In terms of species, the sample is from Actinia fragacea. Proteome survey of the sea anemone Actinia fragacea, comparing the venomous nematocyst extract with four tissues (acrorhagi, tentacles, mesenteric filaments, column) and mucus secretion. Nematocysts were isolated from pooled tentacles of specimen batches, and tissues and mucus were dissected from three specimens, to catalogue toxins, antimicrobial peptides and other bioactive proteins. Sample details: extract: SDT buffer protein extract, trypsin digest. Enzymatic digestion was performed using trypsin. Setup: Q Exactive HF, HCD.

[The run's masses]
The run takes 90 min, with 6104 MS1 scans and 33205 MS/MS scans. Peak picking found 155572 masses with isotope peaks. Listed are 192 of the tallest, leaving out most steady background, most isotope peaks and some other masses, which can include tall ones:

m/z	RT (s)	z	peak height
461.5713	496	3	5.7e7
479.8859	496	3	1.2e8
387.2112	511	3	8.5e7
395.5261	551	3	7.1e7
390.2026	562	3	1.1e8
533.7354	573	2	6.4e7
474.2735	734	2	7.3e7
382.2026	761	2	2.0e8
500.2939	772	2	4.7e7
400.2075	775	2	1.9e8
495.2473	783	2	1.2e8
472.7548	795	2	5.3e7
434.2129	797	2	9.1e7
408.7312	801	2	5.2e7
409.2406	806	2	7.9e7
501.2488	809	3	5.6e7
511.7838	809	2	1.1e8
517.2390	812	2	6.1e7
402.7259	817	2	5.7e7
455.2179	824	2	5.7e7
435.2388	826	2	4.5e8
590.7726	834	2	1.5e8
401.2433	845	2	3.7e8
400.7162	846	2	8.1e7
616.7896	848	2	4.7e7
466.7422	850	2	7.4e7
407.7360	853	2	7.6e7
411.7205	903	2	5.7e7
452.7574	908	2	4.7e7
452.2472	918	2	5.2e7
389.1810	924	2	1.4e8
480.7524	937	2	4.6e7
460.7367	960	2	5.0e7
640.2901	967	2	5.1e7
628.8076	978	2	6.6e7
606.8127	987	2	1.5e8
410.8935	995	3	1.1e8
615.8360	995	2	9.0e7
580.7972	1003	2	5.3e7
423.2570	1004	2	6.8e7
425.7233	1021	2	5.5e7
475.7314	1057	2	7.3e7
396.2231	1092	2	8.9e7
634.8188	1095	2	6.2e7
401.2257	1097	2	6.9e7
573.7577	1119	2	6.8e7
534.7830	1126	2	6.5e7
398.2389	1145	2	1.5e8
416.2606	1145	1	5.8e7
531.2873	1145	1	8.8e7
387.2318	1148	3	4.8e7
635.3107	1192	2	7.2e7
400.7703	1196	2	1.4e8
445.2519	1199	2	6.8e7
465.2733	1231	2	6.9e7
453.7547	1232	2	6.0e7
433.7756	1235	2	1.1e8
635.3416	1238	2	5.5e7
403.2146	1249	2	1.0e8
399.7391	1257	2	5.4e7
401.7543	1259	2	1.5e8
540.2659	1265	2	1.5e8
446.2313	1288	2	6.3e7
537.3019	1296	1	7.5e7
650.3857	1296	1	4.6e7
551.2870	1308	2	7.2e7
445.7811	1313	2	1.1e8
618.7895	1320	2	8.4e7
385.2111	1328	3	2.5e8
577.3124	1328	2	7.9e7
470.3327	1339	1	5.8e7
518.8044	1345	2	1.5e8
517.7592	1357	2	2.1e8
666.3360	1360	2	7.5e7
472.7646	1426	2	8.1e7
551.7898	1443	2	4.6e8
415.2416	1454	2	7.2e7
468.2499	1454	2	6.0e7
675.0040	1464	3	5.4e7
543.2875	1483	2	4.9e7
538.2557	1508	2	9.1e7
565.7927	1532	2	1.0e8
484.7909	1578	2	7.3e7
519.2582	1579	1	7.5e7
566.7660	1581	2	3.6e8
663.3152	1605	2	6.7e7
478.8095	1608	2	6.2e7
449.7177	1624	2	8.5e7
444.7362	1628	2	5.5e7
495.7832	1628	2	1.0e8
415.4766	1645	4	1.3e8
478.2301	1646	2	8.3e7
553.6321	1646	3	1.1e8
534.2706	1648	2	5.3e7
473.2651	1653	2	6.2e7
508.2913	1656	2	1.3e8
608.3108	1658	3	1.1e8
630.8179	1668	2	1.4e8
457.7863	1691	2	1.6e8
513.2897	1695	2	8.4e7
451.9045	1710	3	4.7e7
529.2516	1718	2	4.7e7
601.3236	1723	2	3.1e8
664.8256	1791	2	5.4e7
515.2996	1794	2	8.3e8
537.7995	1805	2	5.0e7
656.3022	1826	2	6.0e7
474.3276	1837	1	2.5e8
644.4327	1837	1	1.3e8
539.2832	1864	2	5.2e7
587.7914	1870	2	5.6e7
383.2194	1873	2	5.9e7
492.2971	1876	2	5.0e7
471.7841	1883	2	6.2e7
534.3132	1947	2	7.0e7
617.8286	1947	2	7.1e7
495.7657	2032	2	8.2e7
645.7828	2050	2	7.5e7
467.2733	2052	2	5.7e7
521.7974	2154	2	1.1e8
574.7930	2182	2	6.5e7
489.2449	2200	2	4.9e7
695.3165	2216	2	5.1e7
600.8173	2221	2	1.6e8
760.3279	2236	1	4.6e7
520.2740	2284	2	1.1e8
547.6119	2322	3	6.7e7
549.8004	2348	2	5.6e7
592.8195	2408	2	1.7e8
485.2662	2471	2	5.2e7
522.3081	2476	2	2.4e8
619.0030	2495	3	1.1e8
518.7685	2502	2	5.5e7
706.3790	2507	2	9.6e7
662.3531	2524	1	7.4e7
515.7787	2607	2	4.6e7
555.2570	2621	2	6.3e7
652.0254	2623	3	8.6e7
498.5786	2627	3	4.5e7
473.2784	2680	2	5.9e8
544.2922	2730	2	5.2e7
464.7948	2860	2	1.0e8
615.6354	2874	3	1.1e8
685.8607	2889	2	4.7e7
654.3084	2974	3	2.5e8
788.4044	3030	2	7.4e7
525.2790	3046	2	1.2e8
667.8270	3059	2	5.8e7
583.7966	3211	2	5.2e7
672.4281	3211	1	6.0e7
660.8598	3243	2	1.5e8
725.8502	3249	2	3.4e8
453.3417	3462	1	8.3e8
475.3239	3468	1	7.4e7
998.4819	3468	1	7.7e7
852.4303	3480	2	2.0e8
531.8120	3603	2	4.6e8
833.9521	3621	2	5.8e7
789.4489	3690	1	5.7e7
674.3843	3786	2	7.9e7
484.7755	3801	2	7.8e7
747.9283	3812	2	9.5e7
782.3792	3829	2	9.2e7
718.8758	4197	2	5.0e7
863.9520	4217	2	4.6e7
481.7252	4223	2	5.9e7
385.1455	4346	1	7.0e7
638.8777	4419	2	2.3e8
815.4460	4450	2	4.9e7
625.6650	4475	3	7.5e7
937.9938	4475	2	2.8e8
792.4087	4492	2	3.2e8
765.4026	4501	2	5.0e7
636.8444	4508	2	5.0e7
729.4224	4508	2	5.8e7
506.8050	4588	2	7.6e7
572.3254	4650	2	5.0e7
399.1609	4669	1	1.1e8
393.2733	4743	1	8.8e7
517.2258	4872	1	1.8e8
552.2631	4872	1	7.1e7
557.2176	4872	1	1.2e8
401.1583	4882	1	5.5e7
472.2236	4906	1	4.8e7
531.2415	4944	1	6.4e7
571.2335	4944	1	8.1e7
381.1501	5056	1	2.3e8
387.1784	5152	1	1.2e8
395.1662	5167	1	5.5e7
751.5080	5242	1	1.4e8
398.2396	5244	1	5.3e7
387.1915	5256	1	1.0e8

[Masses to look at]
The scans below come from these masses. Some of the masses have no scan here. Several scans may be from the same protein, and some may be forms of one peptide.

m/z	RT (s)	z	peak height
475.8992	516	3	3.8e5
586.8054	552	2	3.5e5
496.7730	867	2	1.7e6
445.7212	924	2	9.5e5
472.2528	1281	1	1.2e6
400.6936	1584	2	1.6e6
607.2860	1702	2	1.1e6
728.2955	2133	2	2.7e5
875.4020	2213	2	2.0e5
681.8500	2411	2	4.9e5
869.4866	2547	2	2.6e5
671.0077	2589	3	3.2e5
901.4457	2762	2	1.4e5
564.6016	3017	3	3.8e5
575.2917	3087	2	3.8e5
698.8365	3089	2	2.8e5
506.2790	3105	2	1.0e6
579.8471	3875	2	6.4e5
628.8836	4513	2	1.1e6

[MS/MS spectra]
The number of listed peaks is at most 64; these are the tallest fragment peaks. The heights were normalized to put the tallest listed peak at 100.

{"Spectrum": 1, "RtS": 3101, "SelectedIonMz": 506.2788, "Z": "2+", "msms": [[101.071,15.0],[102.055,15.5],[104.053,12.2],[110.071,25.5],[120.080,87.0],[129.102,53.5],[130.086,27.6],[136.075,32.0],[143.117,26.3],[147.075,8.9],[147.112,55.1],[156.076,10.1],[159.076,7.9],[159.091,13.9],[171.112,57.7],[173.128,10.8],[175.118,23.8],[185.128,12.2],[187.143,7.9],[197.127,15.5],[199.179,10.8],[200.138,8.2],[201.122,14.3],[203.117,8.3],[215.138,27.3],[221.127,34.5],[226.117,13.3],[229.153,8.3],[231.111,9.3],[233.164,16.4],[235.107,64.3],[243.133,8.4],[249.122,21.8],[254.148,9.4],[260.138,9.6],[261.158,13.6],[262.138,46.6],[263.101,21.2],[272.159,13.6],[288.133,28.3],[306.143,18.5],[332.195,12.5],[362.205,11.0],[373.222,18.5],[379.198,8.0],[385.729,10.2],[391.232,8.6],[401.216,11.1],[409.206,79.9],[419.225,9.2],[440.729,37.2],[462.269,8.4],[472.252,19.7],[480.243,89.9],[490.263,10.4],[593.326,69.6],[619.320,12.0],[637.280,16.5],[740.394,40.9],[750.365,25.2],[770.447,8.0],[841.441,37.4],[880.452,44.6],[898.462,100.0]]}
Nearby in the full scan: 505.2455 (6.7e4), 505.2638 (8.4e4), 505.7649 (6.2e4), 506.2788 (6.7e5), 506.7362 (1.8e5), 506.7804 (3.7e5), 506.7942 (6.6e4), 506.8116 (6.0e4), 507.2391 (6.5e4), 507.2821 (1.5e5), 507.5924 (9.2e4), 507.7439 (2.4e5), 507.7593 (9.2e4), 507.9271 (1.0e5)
Leading candidate: IGTFLAFDK
Confidence: 99%
Assignments: 120.080 -> Imm-F, 129.102 -> y1-H2O, 130.086 -> y1-NH3, 143.117 -> a2, 147.112 -> y1, 159.076 -> GT internal, 171.112 -> b2, 185.128 -> LA internal, 221.127 -> TF-CO internal, 231.111 -> TF-H2O internal, 233.164 -> FL-CO internal, 235.107 -> FD-CO internal, 249.122 -> TF internal, 254.148 -> b3-H2O, 261.158 -> FL internal, 262.138 -> y2, 263.101 -> FD internal, 272.159 -> b3, 288.133 -> GTF-H2O internal, 306.143 -> GTF internal, 332.195 -> FLA internal, 362.205 -> TFL internal, 391.232 -> a4, 401.216 -> b4-H2O, 409.206 -> y3, 419.225 -> b4, 440.729 -> y8-H2O^2, 480.243 -> y4, 593.326 -> y5, 740.394 -> y6, 841.441 -> y7, 880.452 -> y8-H2O, 898.462 -> y8

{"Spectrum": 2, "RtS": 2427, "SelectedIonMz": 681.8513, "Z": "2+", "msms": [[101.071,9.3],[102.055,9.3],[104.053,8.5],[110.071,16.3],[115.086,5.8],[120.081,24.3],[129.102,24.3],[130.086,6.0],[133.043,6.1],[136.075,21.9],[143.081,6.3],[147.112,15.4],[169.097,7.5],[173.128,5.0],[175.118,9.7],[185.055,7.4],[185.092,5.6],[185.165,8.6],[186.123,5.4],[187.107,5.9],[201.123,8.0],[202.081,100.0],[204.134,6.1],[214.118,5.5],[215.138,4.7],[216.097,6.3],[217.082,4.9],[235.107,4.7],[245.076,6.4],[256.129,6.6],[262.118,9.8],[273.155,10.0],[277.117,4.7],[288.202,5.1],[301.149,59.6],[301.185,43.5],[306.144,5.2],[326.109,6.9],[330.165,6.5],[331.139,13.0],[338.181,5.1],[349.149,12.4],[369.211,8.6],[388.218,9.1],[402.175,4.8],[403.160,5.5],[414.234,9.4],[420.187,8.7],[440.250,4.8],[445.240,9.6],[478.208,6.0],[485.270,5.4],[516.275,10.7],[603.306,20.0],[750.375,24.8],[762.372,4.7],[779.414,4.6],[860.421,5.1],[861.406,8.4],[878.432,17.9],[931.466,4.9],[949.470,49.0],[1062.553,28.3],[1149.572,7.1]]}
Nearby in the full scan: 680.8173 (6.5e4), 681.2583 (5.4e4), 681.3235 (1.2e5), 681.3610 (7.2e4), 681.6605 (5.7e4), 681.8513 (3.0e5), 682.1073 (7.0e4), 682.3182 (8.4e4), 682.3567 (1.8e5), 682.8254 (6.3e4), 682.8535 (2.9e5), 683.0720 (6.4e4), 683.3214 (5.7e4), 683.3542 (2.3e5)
Leading candidate: SNVLAQFSAGSPGK
Confidence: 99%
Assignments: 101.071 -> Imm-Q, 120.081 -> Imm-F, 129.102 -> y1-H2O, 130.086 -> y1-NH3, 147.112 -> y1, 185.055 -> b2-NH3, 185.092 -> SP internal, 186.123 -> y2-H2O, 187.107 -> y2-NH3, 202.081 -> b2, 204.134 -> y2, 214.118 -> NV internal, 216.097 -> SAG internal, 235.107 -> FS internal, 273.155 -> a3, 301.149 -> b3, 301.185 -> y3, 306.144 -> FSA internal, 388.218 -> y4, 414.234 -> b4, 445.240 -> y5, 485.270 -> b5, 516.275 -> y6, 603.306 -> y7, 750.375 -> y8, 860.421 -> y9-H2O, 861.406 -> y9-NH3, 878.432 -> y9, 931.466 -> y10-H2O, 949.470 -> y10, 1062.553 -> y11

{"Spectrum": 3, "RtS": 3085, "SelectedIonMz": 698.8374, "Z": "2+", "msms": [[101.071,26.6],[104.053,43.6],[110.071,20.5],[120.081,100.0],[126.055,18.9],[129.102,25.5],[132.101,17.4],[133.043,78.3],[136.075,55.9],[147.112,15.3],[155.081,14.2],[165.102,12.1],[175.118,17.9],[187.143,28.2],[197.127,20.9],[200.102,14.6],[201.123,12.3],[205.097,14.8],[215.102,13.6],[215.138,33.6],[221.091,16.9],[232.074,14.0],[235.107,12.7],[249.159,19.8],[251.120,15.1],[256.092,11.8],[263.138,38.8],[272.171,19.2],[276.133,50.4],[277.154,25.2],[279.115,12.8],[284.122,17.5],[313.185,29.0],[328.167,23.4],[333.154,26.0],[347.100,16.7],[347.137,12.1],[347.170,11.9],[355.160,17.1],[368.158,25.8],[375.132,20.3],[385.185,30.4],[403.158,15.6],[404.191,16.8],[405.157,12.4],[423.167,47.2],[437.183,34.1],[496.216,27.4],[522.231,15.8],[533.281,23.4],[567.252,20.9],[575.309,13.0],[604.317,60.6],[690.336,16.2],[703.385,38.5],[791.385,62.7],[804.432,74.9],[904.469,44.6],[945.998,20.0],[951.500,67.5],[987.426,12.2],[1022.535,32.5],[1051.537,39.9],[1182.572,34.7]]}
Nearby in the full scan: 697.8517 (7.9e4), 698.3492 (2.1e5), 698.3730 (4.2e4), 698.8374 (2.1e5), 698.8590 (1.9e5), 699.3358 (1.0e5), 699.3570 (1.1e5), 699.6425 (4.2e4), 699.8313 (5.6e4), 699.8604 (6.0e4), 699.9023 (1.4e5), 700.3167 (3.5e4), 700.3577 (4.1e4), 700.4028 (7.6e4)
Leading candidate: VDC[+57.0215]AFTVAFNPR
Confidence: 99%
Assignments: 120.081 -> Imm-F, 133.043 -> Imm-C(cam), 175.118 -> y1, 215.102 -> b2, 272.171 -> y2, 333.154 -> AFN internal, 347.100 -> DC[+57.0215]A internal, 347.137 -> a3, 375.132 -> b3, 533.281 -> y4, 604.317 -> y5, 703.385 -> y6, 804.432 -> y7, 951.500 -> y8, 1022.535 -> y9, 1182.572 -> y10

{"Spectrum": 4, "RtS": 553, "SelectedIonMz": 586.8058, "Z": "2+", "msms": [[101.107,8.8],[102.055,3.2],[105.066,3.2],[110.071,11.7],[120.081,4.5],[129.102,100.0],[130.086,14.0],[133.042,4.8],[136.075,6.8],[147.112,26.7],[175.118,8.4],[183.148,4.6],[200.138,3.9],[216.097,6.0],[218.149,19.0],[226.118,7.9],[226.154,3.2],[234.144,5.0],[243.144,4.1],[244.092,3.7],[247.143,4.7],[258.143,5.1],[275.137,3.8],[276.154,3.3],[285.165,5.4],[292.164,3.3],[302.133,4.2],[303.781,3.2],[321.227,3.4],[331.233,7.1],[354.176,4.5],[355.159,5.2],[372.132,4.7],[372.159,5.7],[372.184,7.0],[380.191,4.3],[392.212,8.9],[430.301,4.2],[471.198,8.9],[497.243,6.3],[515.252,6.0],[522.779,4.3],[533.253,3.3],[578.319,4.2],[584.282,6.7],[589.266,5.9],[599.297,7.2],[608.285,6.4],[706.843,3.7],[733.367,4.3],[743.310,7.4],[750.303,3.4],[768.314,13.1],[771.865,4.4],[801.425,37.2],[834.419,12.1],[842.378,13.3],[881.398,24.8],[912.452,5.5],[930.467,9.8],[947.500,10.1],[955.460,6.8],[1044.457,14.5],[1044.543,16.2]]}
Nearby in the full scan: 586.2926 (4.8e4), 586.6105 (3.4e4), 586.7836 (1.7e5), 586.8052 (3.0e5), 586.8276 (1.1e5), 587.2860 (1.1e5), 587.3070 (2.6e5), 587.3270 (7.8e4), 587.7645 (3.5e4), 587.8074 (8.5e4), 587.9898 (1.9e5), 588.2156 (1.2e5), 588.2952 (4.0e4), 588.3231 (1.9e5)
Leading candidate: KNEPNC[+57.0215]VIAK
Confidence: 99%
Assignments: 101.107 -> a1, 102.055 -> Imm-E, 129.102 -> y1-H2O, 130.086 -> y1-NH3, 133.042 -> Imm-C(cam), 147.112 -> y1, 200.138 -> y2-H2O, 218.149 -> y2, 226.118 -> b2-NH3, 243.144 -> b2, 331.233 -> y3, 354.176 -> b3-H2O, 355.159 -> b3-NH3, 372.132 -> PNC[+57.0215] internal, 372.159 -> b6^2, 372.184 -> b3, 430.301 -> y4, 471.198 -> PNC[+57.0215]V internal, 584.282 -> PNC[+57.0215]VI internal, 743.310 -> b6, 801.425 -> y7, 842.378 -> b7, 912.452 -> y8-H2O, 930.467 -> y8, 955.460 -> b8

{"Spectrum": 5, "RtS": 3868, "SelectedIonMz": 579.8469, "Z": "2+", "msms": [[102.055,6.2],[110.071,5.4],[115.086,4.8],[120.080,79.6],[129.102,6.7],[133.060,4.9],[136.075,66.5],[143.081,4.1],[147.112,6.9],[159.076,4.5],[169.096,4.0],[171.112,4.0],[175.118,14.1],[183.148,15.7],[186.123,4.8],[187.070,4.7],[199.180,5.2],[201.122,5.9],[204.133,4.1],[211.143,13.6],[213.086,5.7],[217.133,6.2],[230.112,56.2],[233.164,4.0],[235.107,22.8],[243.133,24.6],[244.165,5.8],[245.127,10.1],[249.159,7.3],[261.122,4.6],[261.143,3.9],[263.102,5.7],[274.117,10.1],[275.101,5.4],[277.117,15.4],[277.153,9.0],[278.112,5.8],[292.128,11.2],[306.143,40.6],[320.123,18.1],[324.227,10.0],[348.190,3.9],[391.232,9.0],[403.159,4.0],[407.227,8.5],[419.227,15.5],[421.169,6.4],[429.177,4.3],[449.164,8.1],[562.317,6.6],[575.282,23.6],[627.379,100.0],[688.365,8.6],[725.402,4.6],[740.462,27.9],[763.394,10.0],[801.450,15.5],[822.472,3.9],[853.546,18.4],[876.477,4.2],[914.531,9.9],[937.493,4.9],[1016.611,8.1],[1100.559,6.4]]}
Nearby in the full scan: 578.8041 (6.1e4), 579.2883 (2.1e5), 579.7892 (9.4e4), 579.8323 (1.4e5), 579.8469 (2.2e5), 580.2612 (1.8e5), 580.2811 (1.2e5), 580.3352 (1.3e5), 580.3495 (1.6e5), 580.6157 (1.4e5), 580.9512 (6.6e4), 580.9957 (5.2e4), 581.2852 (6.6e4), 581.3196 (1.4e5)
Leading candidate: AAYLIPLLER
Confidence: 99%
Assignments: 102.055 -> Imm-E, 115.086 -> a2, 136.075 -> Imm-Y, 143.081 -> b2, 175.118 -> y1, 306.143 -> b3, 324.227 -> LIP internal, 348.190 -> AYL internal, 391.232 -> a4, 419.227 -> b4, 627.379 -> y5, 740.462 -> y6, 853.546 -> y7, 1016.611 -> y8

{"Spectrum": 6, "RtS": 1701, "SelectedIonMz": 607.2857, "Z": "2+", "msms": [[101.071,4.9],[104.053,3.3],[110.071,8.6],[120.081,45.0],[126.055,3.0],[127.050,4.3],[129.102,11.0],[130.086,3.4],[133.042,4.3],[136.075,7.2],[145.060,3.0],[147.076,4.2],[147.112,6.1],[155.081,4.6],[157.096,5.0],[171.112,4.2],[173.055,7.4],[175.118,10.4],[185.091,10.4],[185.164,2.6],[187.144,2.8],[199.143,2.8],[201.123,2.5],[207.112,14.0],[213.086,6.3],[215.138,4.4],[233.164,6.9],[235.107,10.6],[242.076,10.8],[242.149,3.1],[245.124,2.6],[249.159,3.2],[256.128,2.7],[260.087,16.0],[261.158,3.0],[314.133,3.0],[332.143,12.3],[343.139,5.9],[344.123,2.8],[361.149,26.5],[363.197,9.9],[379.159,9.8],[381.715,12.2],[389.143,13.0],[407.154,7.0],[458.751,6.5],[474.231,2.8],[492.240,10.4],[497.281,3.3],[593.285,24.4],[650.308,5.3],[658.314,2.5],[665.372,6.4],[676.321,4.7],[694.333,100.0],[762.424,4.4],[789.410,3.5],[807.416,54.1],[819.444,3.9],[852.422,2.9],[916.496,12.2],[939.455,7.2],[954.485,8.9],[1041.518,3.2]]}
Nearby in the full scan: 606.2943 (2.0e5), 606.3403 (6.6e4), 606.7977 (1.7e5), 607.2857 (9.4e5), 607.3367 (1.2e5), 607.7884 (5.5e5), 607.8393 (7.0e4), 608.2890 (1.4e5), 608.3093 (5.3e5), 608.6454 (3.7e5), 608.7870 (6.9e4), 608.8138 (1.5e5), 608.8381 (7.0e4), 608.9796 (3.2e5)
Leading candidate: GDSFITTETSR
Confidence: 99%
Assignments: 120.081 -> Imm-F, 145.060 -> a2, 173.055 -> b2, 175.118 -> y1, 187.144 -> IT-CO internal, 207.112 -> SF-CO internal, 215.138 -> IT internal, 233.164 -> FI-CO internal, 235.107 -> SF internal, 242.076 -> b3-H2O, 245.124 -> y2-NH3, 260.087 -> b3, 261.158 -> FI internal, 314.133 -> TTE-H2O internal, 332.143 -> TTE internal, 363.197 -> y3, 379.159 -> a4, 389.143 -> b4-H2O, 407.154 -> b4, 474.231 -> y4-H2O, 492.240 -> y4, 593.285 -> y5, 676.321 -> y6-H2O, 694.333 -> y6, 789.410 -> y7-H2O, 807.416 -> y7, 954.485 -> y8, 1041.518 -> y9

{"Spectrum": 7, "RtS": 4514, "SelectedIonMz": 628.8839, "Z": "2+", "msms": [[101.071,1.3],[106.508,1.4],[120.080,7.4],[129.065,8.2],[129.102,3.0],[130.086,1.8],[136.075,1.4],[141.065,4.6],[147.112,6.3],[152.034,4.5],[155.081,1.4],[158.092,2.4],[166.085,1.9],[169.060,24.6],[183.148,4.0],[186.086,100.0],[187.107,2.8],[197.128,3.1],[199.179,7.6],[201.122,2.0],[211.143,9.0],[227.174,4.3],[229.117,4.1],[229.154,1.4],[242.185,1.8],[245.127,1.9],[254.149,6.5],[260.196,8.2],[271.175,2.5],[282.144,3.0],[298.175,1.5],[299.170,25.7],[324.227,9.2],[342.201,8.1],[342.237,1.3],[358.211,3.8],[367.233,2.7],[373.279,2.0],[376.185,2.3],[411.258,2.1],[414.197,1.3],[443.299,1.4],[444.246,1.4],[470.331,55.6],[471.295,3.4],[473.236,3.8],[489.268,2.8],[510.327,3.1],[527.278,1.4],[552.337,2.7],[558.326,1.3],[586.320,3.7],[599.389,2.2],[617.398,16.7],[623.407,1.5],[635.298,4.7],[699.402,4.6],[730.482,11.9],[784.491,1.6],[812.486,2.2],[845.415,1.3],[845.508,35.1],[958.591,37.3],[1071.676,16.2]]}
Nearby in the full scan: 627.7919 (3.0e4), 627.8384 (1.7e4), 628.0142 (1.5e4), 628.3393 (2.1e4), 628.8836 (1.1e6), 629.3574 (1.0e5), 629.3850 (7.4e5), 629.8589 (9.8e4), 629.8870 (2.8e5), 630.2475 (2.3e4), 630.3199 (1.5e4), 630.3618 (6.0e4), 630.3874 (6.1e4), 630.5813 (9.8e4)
Leading candidate: GQILDIFPLLK
Confidence: 99%
Assignments: 101.071 -> Imm-Q, 120.080 -> Imm-F, 129.102 -> y1-H2O, 130.086 -> y1-NH3, 147.112 -> y1, 158.092 -> a2, 169.060 -> b2-NH3, 183.148 -> PL-CO internal, 186.086 -> b2, 199.179 -> IL-CO internal, 201.122 -> LD-CO internal, 211.143 -> PL internal, 227.174 -> IL internal, 229.117 -> LD internal, 242.185 -> y2-H2O, 245.127 -> FP internal, 260.196 -> y2, 271.175 -> a3, 282.144 -> b3-NH3, 299.170 -> b3, 324.227 -> PLL internal, 342.201 -> ILD internal, 358.211 -> IFP internal, 373.279 -> y3, 376.185 -> DIF internal, 470.331 -> y4, 471.295 -> IFPL internal, 473.236 -> DIFP internal, 489.268 -> LDIF internal, 527.278 -> b5, 617.398 -> y5, 730.482 -> y6, 845.508 -> y7, 958.591 -> y8, 1071.676 -> y9

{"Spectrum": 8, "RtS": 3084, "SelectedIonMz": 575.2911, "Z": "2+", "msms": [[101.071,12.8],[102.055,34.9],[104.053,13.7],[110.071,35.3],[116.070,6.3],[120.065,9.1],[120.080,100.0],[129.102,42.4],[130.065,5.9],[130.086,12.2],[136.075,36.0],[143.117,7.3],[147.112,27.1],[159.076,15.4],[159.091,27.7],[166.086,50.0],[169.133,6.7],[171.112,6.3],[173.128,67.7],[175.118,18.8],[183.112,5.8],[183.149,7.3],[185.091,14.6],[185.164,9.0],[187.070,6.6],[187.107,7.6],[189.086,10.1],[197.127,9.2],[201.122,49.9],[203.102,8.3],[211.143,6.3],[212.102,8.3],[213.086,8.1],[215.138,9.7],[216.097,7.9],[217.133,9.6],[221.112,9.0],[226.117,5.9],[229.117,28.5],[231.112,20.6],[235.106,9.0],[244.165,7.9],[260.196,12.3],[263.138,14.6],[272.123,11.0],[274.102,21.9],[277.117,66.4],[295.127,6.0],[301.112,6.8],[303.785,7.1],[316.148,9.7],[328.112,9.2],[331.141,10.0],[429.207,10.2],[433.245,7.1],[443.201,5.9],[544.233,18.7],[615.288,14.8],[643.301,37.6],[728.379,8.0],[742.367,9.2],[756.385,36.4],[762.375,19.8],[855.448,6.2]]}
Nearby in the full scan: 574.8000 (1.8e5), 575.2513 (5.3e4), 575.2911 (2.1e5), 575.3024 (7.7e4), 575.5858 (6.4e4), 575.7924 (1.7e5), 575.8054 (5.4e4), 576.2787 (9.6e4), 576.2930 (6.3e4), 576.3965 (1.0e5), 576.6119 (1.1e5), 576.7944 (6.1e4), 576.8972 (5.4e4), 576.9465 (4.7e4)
Leading candidate: DANKDVIVEF
Confidence: 99%
Assignments: 102.055 -> Imm-E, 120.080 -> Imm-F, 159.076 -> a2, 166.086 -> y1, 187.070 -> b2, 277.117 -> y2-H2O, 295.127 -> y2, 301.112 -> b3, 429.207 -> b4, 544.233 -> b5, 643.301 -> b6, 756.385 -> b7, 855.448 -> b8

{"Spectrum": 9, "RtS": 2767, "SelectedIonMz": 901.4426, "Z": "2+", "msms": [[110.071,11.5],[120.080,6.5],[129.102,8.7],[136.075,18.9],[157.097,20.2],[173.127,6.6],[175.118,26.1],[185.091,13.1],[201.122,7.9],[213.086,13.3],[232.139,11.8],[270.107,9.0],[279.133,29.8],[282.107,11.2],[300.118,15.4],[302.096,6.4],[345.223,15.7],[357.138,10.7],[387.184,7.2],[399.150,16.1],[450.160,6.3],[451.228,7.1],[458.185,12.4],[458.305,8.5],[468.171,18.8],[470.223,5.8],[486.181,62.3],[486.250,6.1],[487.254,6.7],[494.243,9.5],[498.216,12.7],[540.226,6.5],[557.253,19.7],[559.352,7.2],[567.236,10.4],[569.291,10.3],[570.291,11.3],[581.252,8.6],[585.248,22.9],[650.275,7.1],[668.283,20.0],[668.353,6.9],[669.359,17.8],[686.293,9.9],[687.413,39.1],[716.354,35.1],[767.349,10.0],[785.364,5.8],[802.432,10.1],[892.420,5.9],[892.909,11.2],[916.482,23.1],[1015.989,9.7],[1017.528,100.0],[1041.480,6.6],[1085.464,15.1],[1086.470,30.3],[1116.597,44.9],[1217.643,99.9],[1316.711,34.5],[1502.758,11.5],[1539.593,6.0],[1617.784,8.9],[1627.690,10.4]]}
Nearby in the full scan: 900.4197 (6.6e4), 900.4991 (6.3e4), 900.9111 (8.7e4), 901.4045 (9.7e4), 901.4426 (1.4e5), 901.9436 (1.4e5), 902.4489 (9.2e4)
Leading candidate: SPDGEVTVTNDGATILGR
Confidence: 99%
Assignments: 157.097 -> a2, 173.127 -> VT-CO internal, 175.118 -> y1, 185.091 -> b2, 201.122 -> VT internal, 213.086 -> PD internal, 232.139 -> y2, 270.107 -> PDG internal, 282.107 -> b3-H2O, 300.118 -> b3, 302.096 -> DGE internal, 345.223 -> y3, 357.138 -> b4, 387.184 -> GEVT internal, 399.150 -> PDGE internal, 458.185 -> a5, 458.305 -> y4, 468.171 -> b5-H2O, 486.181 -> b5, 498.216 -> PDGEV internal, 557.253 -> a6, 559.352 -> y5, 567.236 -> b6-H2O, 585.248 -> b6, 668.283 -> b7-H2O, 686.293 -> b7, 687.413 -> y7, 767.349 -> b8-H2O, 785.364 -> b8, 802.432 -> y8, 916.482 -> y9, 1017.528 -> y10, 1116.597 -> y11, 1217.643 -> y12, 1316.711 -> y13

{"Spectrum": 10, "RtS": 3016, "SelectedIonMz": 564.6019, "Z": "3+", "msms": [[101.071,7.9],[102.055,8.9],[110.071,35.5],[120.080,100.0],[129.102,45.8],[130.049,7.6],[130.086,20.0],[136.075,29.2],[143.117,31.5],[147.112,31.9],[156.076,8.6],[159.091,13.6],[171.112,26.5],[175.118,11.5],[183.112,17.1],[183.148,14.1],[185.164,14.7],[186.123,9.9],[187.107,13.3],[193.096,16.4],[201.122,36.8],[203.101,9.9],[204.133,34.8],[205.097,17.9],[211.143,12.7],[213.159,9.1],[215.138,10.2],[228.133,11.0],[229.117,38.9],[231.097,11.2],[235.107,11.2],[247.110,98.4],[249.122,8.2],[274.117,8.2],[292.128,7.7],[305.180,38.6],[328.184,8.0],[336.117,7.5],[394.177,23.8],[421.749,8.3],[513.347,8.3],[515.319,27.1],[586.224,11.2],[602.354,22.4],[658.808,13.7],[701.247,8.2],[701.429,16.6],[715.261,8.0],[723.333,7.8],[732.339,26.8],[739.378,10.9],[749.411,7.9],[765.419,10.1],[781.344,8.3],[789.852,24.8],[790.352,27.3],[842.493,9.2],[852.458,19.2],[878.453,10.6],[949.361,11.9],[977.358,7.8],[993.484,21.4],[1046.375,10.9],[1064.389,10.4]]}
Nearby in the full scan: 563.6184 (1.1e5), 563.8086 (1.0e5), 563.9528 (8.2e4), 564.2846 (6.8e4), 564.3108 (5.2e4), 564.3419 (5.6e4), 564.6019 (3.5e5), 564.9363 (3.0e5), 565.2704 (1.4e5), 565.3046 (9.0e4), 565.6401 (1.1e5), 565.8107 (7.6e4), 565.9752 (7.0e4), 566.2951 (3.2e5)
Leading candidate: IDFGEHDEFSPLTGK
Confidence: 99%
Assignments: 102.055 -> Imm-E, 110.071 -> Imm-H, 120.080 -> Imm-F, 129.102 -> y1-H2O, 130.086 -> y1-NH3, 147.112 -> y1, 183.148 -> PL-CO internal, 186.123 -> y2-H2O, 187.107 -> y2-NH3, 201.122 -> a2, 204.133 -> y2, 205.097 -> FG internal, 211.143 -> PL internal, 215.138 -> LT internal, 229.117 -> b2, 235.107 -> FS internal, 305.180 -> y3, 515.319 -> y5, 602.354 -> y6, 658.808 -> y12^2, 723.333 -> y13-H2O^2, 732.339 -> y13^2, 749.411 -> y7, 781.344 -> y14-NH3^2, 789.852 -> y14^2, 790.352 -> y14^2+i, 878.453 -> y8, 993.484 -> y9

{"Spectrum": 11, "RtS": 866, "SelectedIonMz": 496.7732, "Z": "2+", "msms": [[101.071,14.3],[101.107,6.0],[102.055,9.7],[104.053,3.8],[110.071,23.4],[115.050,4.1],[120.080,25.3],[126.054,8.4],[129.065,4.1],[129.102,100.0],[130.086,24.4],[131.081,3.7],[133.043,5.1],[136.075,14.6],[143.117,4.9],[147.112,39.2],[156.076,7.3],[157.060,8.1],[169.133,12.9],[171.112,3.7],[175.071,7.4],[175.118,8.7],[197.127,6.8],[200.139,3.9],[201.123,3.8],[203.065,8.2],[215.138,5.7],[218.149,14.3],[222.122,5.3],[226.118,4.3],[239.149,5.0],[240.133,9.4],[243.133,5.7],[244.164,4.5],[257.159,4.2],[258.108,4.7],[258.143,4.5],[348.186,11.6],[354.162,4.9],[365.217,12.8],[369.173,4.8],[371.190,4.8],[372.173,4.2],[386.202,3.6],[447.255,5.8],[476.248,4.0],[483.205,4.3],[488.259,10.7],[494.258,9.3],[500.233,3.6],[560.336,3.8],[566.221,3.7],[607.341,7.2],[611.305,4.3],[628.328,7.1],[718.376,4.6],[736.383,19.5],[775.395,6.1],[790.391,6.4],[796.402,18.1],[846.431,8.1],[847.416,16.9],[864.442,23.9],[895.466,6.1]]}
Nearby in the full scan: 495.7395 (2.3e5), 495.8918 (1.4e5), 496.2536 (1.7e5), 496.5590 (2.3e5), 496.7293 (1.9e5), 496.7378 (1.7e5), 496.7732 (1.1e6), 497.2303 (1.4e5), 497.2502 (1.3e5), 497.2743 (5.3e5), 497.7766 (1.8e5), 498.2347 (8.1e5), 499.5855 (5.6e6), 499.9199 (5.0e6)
Leading candidate: KQEIQ[+0.9840]FAK
Confidence: 99%
Assignments: 101.071 -> Imm-Q, 101.107 -> a1, 102.055 -> Imm-E, 120.080 -> Imm-F, 129.102 -> y1-H2O, 130.086 -> y1-NH3, 147.112 -> y1, 200.139 -> y2-H2O, 201.123 -> y2-NH3, 215.138 -> EI-CO internal, 218.149 -> y2, 239.149 -> b2-H2O, 240.133 -> b2-NH3, 243.133 -> EI internal, 257.159 -> b2, 258.108 -> QE internal, 348.186 -> y3-NH3, 354.162 -> EIQ[+0.9840]-H2O internal, 365.217 -> y3, 369.173 -> b3-NH3, 371.190 -> QEI internal, 372.173 -> EIQ[+0.9840] internal, 386.202 -> b3, 476.248 -> y4-H2O, 488.259 -> p-NH3^2, 494.258 -> y4, 500.233 -> QEIQ[+0.9840] internal, 607.341 -> y5, 611.305 -> b5-NH3, 628.328 -> b5, 718.376 -> y6-H2O, 736.383 -> y6, 775.395 -> b6, 846.431 -> b7, 847.416 -> y7-NH3, 864.442 -> y7

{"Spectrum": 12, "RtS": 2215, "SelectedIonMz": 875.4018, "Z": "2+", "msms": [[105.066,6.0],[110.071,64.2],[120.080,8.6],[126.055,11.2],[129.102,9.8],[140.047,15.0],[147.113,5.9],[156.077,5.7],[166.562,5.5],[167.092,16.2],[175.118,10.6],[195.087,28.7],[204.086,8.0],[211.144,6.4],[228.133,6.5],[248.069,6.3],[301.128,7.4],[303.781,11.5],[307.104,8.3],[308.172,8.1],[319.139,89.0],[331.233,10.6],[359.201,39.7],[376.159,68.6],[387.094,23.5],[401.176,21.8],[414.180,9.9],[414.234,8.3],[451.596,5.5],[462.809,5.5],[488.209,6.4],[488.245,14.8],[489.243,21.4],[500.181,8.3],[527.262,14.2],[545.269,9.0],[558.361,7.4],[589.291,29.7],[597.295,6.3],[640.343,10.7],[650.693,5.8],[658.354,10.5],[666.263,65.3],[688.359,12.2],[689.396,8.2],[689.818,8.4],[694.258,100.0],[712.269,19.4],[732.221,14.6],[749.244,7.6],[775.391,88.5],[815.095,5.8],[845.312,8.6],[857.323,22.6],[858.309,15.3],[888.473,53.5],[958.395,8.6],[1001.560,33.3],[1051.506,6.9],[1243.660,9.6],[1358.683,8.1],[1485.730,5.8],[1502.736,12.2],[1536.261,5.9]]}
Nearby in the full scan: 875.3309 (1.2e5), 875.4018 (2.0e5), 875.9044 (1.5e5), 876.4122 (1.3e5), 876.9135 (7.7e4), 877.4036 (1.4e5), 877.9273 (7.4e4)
Leading candidate: SC[+57.0215]GSDNQLISVTEPSR
Confidence: 99%
Assignments: 175.118 -> y1, 248.069 -> b2, 359.201 -> y3, 488.245 -> y4, 589.291 -> y5, 688.359 -> y6, 732.221 -> b7-NH3, 749.244 -> b7, 775.391 -> y7, 845.312 -> b8-NH3, 888.473 -> y8, 958.395 -> b9-NH3, 1001.560 -> y9, 1243.660 -> y11, 1358.683 -> y12, 1502.736 -> y14

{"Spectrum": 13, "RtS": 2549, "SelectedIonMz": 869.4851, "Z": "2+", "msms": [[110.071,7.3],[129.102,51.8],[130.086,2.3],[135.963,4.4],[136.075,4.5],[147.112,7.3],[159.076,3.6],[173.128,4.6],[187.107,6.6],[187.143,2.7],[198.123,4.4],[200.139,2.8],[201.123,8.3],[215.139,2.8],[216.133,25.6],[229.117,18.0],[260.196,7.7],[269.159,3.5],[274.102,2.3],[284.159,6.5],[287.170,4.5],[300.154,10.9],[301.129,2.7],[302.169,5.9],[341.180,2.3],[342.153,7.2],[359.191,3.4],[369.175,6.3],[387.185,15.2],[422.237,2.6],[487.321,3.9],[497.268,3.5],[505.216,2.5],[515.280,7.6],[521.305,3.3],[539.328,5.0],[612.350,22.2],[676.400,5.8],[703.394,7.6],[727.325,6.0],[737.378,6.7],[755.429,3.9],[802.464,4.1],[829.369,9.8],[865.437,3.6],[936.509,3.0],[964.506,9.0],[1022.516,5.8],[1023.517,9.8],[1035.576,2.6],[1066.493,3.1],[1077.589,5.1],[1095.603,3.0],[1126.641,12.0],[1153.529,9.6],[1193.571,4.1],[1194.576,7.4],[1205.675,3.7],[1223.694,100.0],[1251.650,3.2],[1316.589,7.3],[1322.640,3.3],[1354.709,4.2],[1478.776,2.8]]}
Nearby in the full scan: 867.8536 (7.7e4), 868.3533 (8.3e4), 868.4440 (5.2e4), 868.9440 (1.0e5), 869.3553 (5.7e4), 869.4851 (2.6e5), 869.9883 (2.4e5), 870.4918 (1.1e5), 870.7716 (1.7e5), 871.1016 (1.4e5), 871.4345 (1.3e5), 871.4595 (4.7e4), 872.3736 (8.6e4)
Leading candidate: IDASKPPNLVTDQVLK
Confidence: 99%
Assignments: 129.102 -> y1-H2O, 130.086 -> y1-NH3, 147.112 -> y1, 159.076 -> AS internal, 198.123 -> SK-H2O internal, 201.123 -> a2, 216.133 -> SK internal, 229.117 -> b2, 260.196 -> y2, 269.159 -> ASK-H2O internal, 274.102 -> DAS internal, 287.170 -> ASK internal, 300.154 -> b3, 359.191 -> a4, 369.175 -> b4-H2O, 387.185 -> b4, 422.237 -> PPNL internal, 487.321 -> y4, 497.268 -> b5-H2O, 515.280 -> b5, 521.305 -> PPNLV internal, 612.350 -> y11^2, 676.400 -> y12^2, 703.394 -> y6, 755.429 -> y14^2, 802.464 -> y7, 936.509 -> b9, 1035.576 -> b10, 1126.641 -> y10, 1205.675 -> y11-H2O, 1223.694 -> y11, 1251.650 -> b12, 1478.776 -> b14

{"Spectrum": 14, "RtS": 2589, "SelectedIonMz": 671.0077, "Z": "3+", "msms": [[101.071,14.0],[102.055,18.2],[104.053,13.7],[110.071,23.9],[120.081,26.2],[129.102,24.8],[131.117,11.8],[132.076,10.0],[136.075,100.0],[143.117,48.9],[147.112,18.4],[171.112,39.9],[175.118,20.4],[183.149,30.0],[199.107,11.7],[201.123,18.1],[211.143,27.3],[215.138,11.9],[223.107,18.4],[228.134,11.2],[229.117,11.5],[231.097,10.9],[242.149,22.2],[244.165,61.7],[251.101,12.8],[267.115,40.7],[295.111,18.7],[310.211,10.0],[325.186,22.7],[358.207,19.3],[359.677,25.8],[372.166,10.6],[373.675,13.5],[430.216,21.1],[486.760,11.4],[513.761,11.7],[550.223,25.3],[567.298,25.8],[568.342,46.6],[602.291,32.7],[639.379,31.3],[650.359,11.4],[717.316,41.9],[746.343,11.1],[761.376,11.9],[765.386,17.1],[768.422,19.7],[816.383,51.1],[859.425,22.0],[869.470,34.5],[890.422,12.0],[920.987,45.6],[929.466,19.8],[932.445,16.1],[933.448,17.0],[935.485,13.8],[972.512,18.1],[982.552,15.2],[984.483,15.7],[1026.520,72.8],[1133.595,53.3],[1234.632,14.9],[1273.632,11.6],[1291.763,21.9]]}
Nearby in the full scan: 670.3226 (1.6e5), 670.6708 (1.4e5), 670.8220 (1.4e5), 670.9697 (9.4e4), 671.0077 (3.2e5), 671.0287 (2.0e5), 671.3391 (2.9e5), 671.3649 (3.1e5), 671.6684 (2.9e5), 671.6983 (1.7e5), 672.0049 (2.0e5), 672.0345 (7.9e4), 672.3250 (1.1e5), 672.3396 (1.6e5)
Leading candidate: LQAYHAQTAPLVDYYTR at M+1
Confidence: 90%
Assignments: 101.071 -> Imm-Q, 110.071 -> Imm-H, 136.075 -> Imm-Y, 175.118 -> y1, 242.149 -> b2, 310.211 -> PLV internal, 372.166 -> AYH internal, 513.761 -> y8^2, 602.291 -> y4, 717.316 -> y5, 816.383 -> y6, 929.466 -> y7, 984.483 -> b9, 1026.520 -> y8

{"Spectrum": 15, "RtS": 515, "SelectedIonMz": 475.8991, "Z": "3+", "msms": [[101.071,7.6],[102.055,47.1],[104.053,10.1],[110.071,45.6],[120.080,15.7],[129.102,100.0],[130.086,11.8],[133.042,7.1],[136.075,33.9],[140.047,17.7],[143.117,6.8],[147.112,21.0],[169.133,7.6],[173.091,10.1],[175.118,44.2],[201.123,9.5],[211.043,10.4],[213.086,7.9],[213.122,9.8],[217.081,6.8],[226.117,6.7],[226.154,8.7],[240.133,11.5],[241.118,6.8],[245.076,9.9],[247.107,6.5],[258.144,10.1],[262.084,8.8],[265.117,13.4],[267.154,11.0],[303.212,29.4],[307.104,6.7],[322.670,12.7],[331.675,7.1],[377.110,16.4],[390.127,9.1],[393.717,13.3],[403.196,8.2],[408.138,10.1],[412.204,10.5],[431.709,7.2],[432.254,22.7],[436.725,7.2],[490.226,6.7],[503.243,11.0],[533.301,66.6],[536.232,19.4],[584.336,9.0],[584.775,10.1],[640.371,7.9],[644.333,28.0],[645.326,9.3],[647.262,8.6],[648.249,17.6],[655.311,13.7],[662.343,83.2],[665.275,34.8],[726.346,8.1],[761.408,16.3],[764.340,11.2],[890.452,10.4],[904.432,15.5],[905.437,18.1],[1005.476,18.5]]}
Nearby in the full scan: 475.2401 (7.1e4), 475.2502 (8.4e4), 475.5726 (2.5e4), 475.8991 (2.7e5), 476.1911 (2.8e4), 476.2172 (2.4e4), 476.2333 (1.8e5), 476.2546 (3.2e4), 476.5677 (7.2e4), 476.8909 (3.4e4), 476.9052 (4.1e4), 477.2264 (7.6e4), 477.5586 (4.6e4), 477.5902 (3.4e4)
Leading candidate: KEYDEVETEKR
Confidence: 99%
Assignments: 102.055 -> Imm-E, 136.075 -> Imm-Y, 175.118 -> y1, 217.081 -> DE-CO internal, 240.133 -> b2-H2O, 241.118 -> b2-NH3, 245.076 -> DE internal, 258.144 -> b2, 267.154 -> y4^2, 303.212 -> y2, 322.670 -> y5-H2O^2, 331.675 -> y5^2, 390.127 -> EYD-H2O internal, 403.196 -> b3-H2O, 408.138 -> EYD internal, 432.254 -> y3, 436.725 -> y7-H2O^2, 503.243 -> y8^2, 533.301 -> y4, 536.232 -> b4, 584.775 -> y9^2, 644.333 -> y5-H2O, 647.262 -> b5-H2O, 648.249 -> b5-NH3, 662.343 -> y5, 665.275 -> b5, 761.408 -> y6, 764.340 -> b6, 890.452 -> y7, 1005.476 -> y8

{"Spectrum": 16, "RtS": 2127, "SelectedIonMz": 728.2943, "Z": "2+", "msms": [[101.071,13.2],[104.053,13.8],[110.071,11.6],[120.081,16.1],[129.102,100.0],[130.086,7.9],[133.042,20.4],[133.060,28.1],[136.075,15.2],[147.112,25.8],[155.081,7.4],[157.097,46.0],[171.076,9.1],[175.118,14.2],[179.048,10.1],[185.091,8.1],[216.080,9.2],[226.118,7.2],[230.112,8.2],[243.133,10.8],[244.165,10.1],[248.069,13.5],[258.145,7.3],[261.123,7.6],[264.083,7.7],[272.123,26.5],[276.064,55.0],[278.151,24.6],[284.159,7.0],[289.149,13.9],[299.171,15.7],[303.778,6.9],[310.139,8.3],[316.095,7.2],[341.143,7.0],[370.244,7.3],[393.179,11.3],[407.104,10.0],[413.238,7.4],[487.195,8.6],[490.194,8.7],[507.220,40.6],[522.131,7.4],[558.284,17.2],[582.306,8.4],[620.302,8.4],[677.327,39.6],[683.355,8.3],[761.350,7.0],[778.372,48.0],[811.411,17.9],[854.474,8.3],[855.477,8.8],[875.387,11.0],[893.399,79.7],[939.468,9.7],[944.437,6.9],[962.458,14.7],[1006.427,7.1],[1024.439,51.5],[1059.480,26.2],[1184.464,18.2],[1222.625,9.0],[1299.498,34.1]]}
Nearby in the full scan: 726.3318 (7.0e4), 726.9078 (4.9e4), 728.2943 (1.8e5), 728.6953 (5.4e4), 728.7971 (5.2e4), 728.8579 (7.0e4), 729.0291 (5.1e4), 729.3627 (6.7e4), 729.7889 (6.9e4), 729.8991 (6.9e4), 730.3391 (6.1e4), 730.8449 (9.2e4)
Leading candidate: GVDC[+57.0215]MDTGINDMK
Confidence: 99%
Assignments: 104.053 -> Imm-M, 129.102 -> a2, 130.086 -> y1-NH3, 133.042 -> Imm-C(cam), 147.112 -> y1, 157.097 -> b2, 248.069 -> DC[+57.0215]-CO internal, 261.123 -> y2-NH3, 272.123 -> b3, 276.064 -> DC[+57.0215] internal, 278.151 -> y2, 393.179 -> y3, 407.104 -> DC[+57.0215]M internal, 490.194 -> y4-NH3, 507.220 -> y4, 522.131 -> DC[+57.0215]MD internal, 620.302 -> y5, 677.327 -> y6, 761.350 -> y7-NH3, 778.372 -> y7, 875.387 -> y8-H2O, 893.399 -> y8, 1006.427 -> y9-H2O, 1024.439 -> y9, 1184.464 -> y10, 1299.498 -> y11

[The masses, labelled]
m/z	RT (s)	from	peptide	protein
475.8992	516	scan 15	KEYDEVETEKR	Glucosidase 2 subunit beta (A0A6P8HD93)
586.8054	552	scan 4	KNEPNC[+57.0215]VIAK	protein disulfide-isomerase (A0A6P8IV09)
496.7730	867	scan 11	KQEIQ[+0.9840]FAK	Glucosidase 2 subunit beta (A0A6P8HD93)
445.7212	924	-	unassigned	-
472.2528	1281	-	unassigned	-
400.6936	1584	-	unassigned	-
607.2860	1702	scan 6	GDSFITTETSR	protein disulfide-isomerase (A0A6P8IV09)
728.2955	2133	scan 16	GVDC[+57.0215]MDTGINDMK	T-complex protein 1 subunit epsilon (A0A6P8I3I3)
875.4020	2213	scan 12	SC[+57.0215]GSDNQLISVTEPSR	Glucosidase 2 subunit beta (A0A6P8HD93)
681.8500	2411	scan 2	SNVLAQFSAGSPGK	protein disulfide-isomerase (A0A6P8IV09)
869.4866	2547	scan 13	IDASKPPNLVTDQVLK	Adenylate kinase (A0A6P8IJK9)
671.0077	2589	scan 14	LQAYHAQTAPLVDYYTR at M+1	Adenylate kinase (A0A6P8IJK9)
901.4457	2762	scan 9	SPDGEVTVTNDGATILGR	T-complex protein 1 subunit epsilon (A0A6P8I3I3)
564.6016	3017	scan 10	IDFGEHDEFSPLTGK	Glucosidase 2 subunit beta (A0A6P8HD93)
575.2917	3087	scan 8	DANKDVIVEF	protein disulfide-isomerase (A0A6P8IV09)
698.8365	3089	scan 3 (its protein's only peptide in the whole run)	VDC[+57.0215]AFTVAFNPR	Methionine aminopeptidase 2 (A0A6P8ICC5) (rests on one peptide)
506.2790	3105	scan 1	IGTFLAFDK	Small nuclear ribonucleoprotein-associated protein (A0A6P8I669)
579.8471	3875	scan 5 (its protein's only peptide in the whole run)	AAYLIPLLER	RNA helicase (A0A6P8I0E1) (rests on one peptide)
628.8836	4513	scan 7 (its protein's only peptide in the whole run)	GQILDIFPLLK	Steroid 21-hydroxylase (A0A6P8H3J2) (rests on one peptide)

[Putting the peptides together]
- Scans 2, 4, 6 and 8: 4 peptides of protein disulfide-isomerase (LOC116305384, A0A6P8IV09, Actinia tenebrosa). These scans cover residues 157-166, 189-198, 317-327 and 348-361 of its 364 residues.
- Scans 9 and 16: 2 peptides of T-complex protein 1 subunit epsilon (LOC116295640, A0A6P8I3I3, Actinia tenebrosa). These scans cover residues 69-86 and 496-508 of its 546 residues.
- Scans 10, 11, 12 and 15: 4 peptides of Glucosidase 2 subunit beta (LOC116287952, A0A6P8HD93, Actinia tenebrosa). These scans cover residues 139-146, 341-351, 366-380 and 449-464 of its 490 residues.
- Scans 13 and 14: 2 peptides of Adenylate kinase (LOC116301898, A0A6P8IJK9, Actinia tenebrosa). These scans cover residues 211-227 and 234-249 of its 263 residues.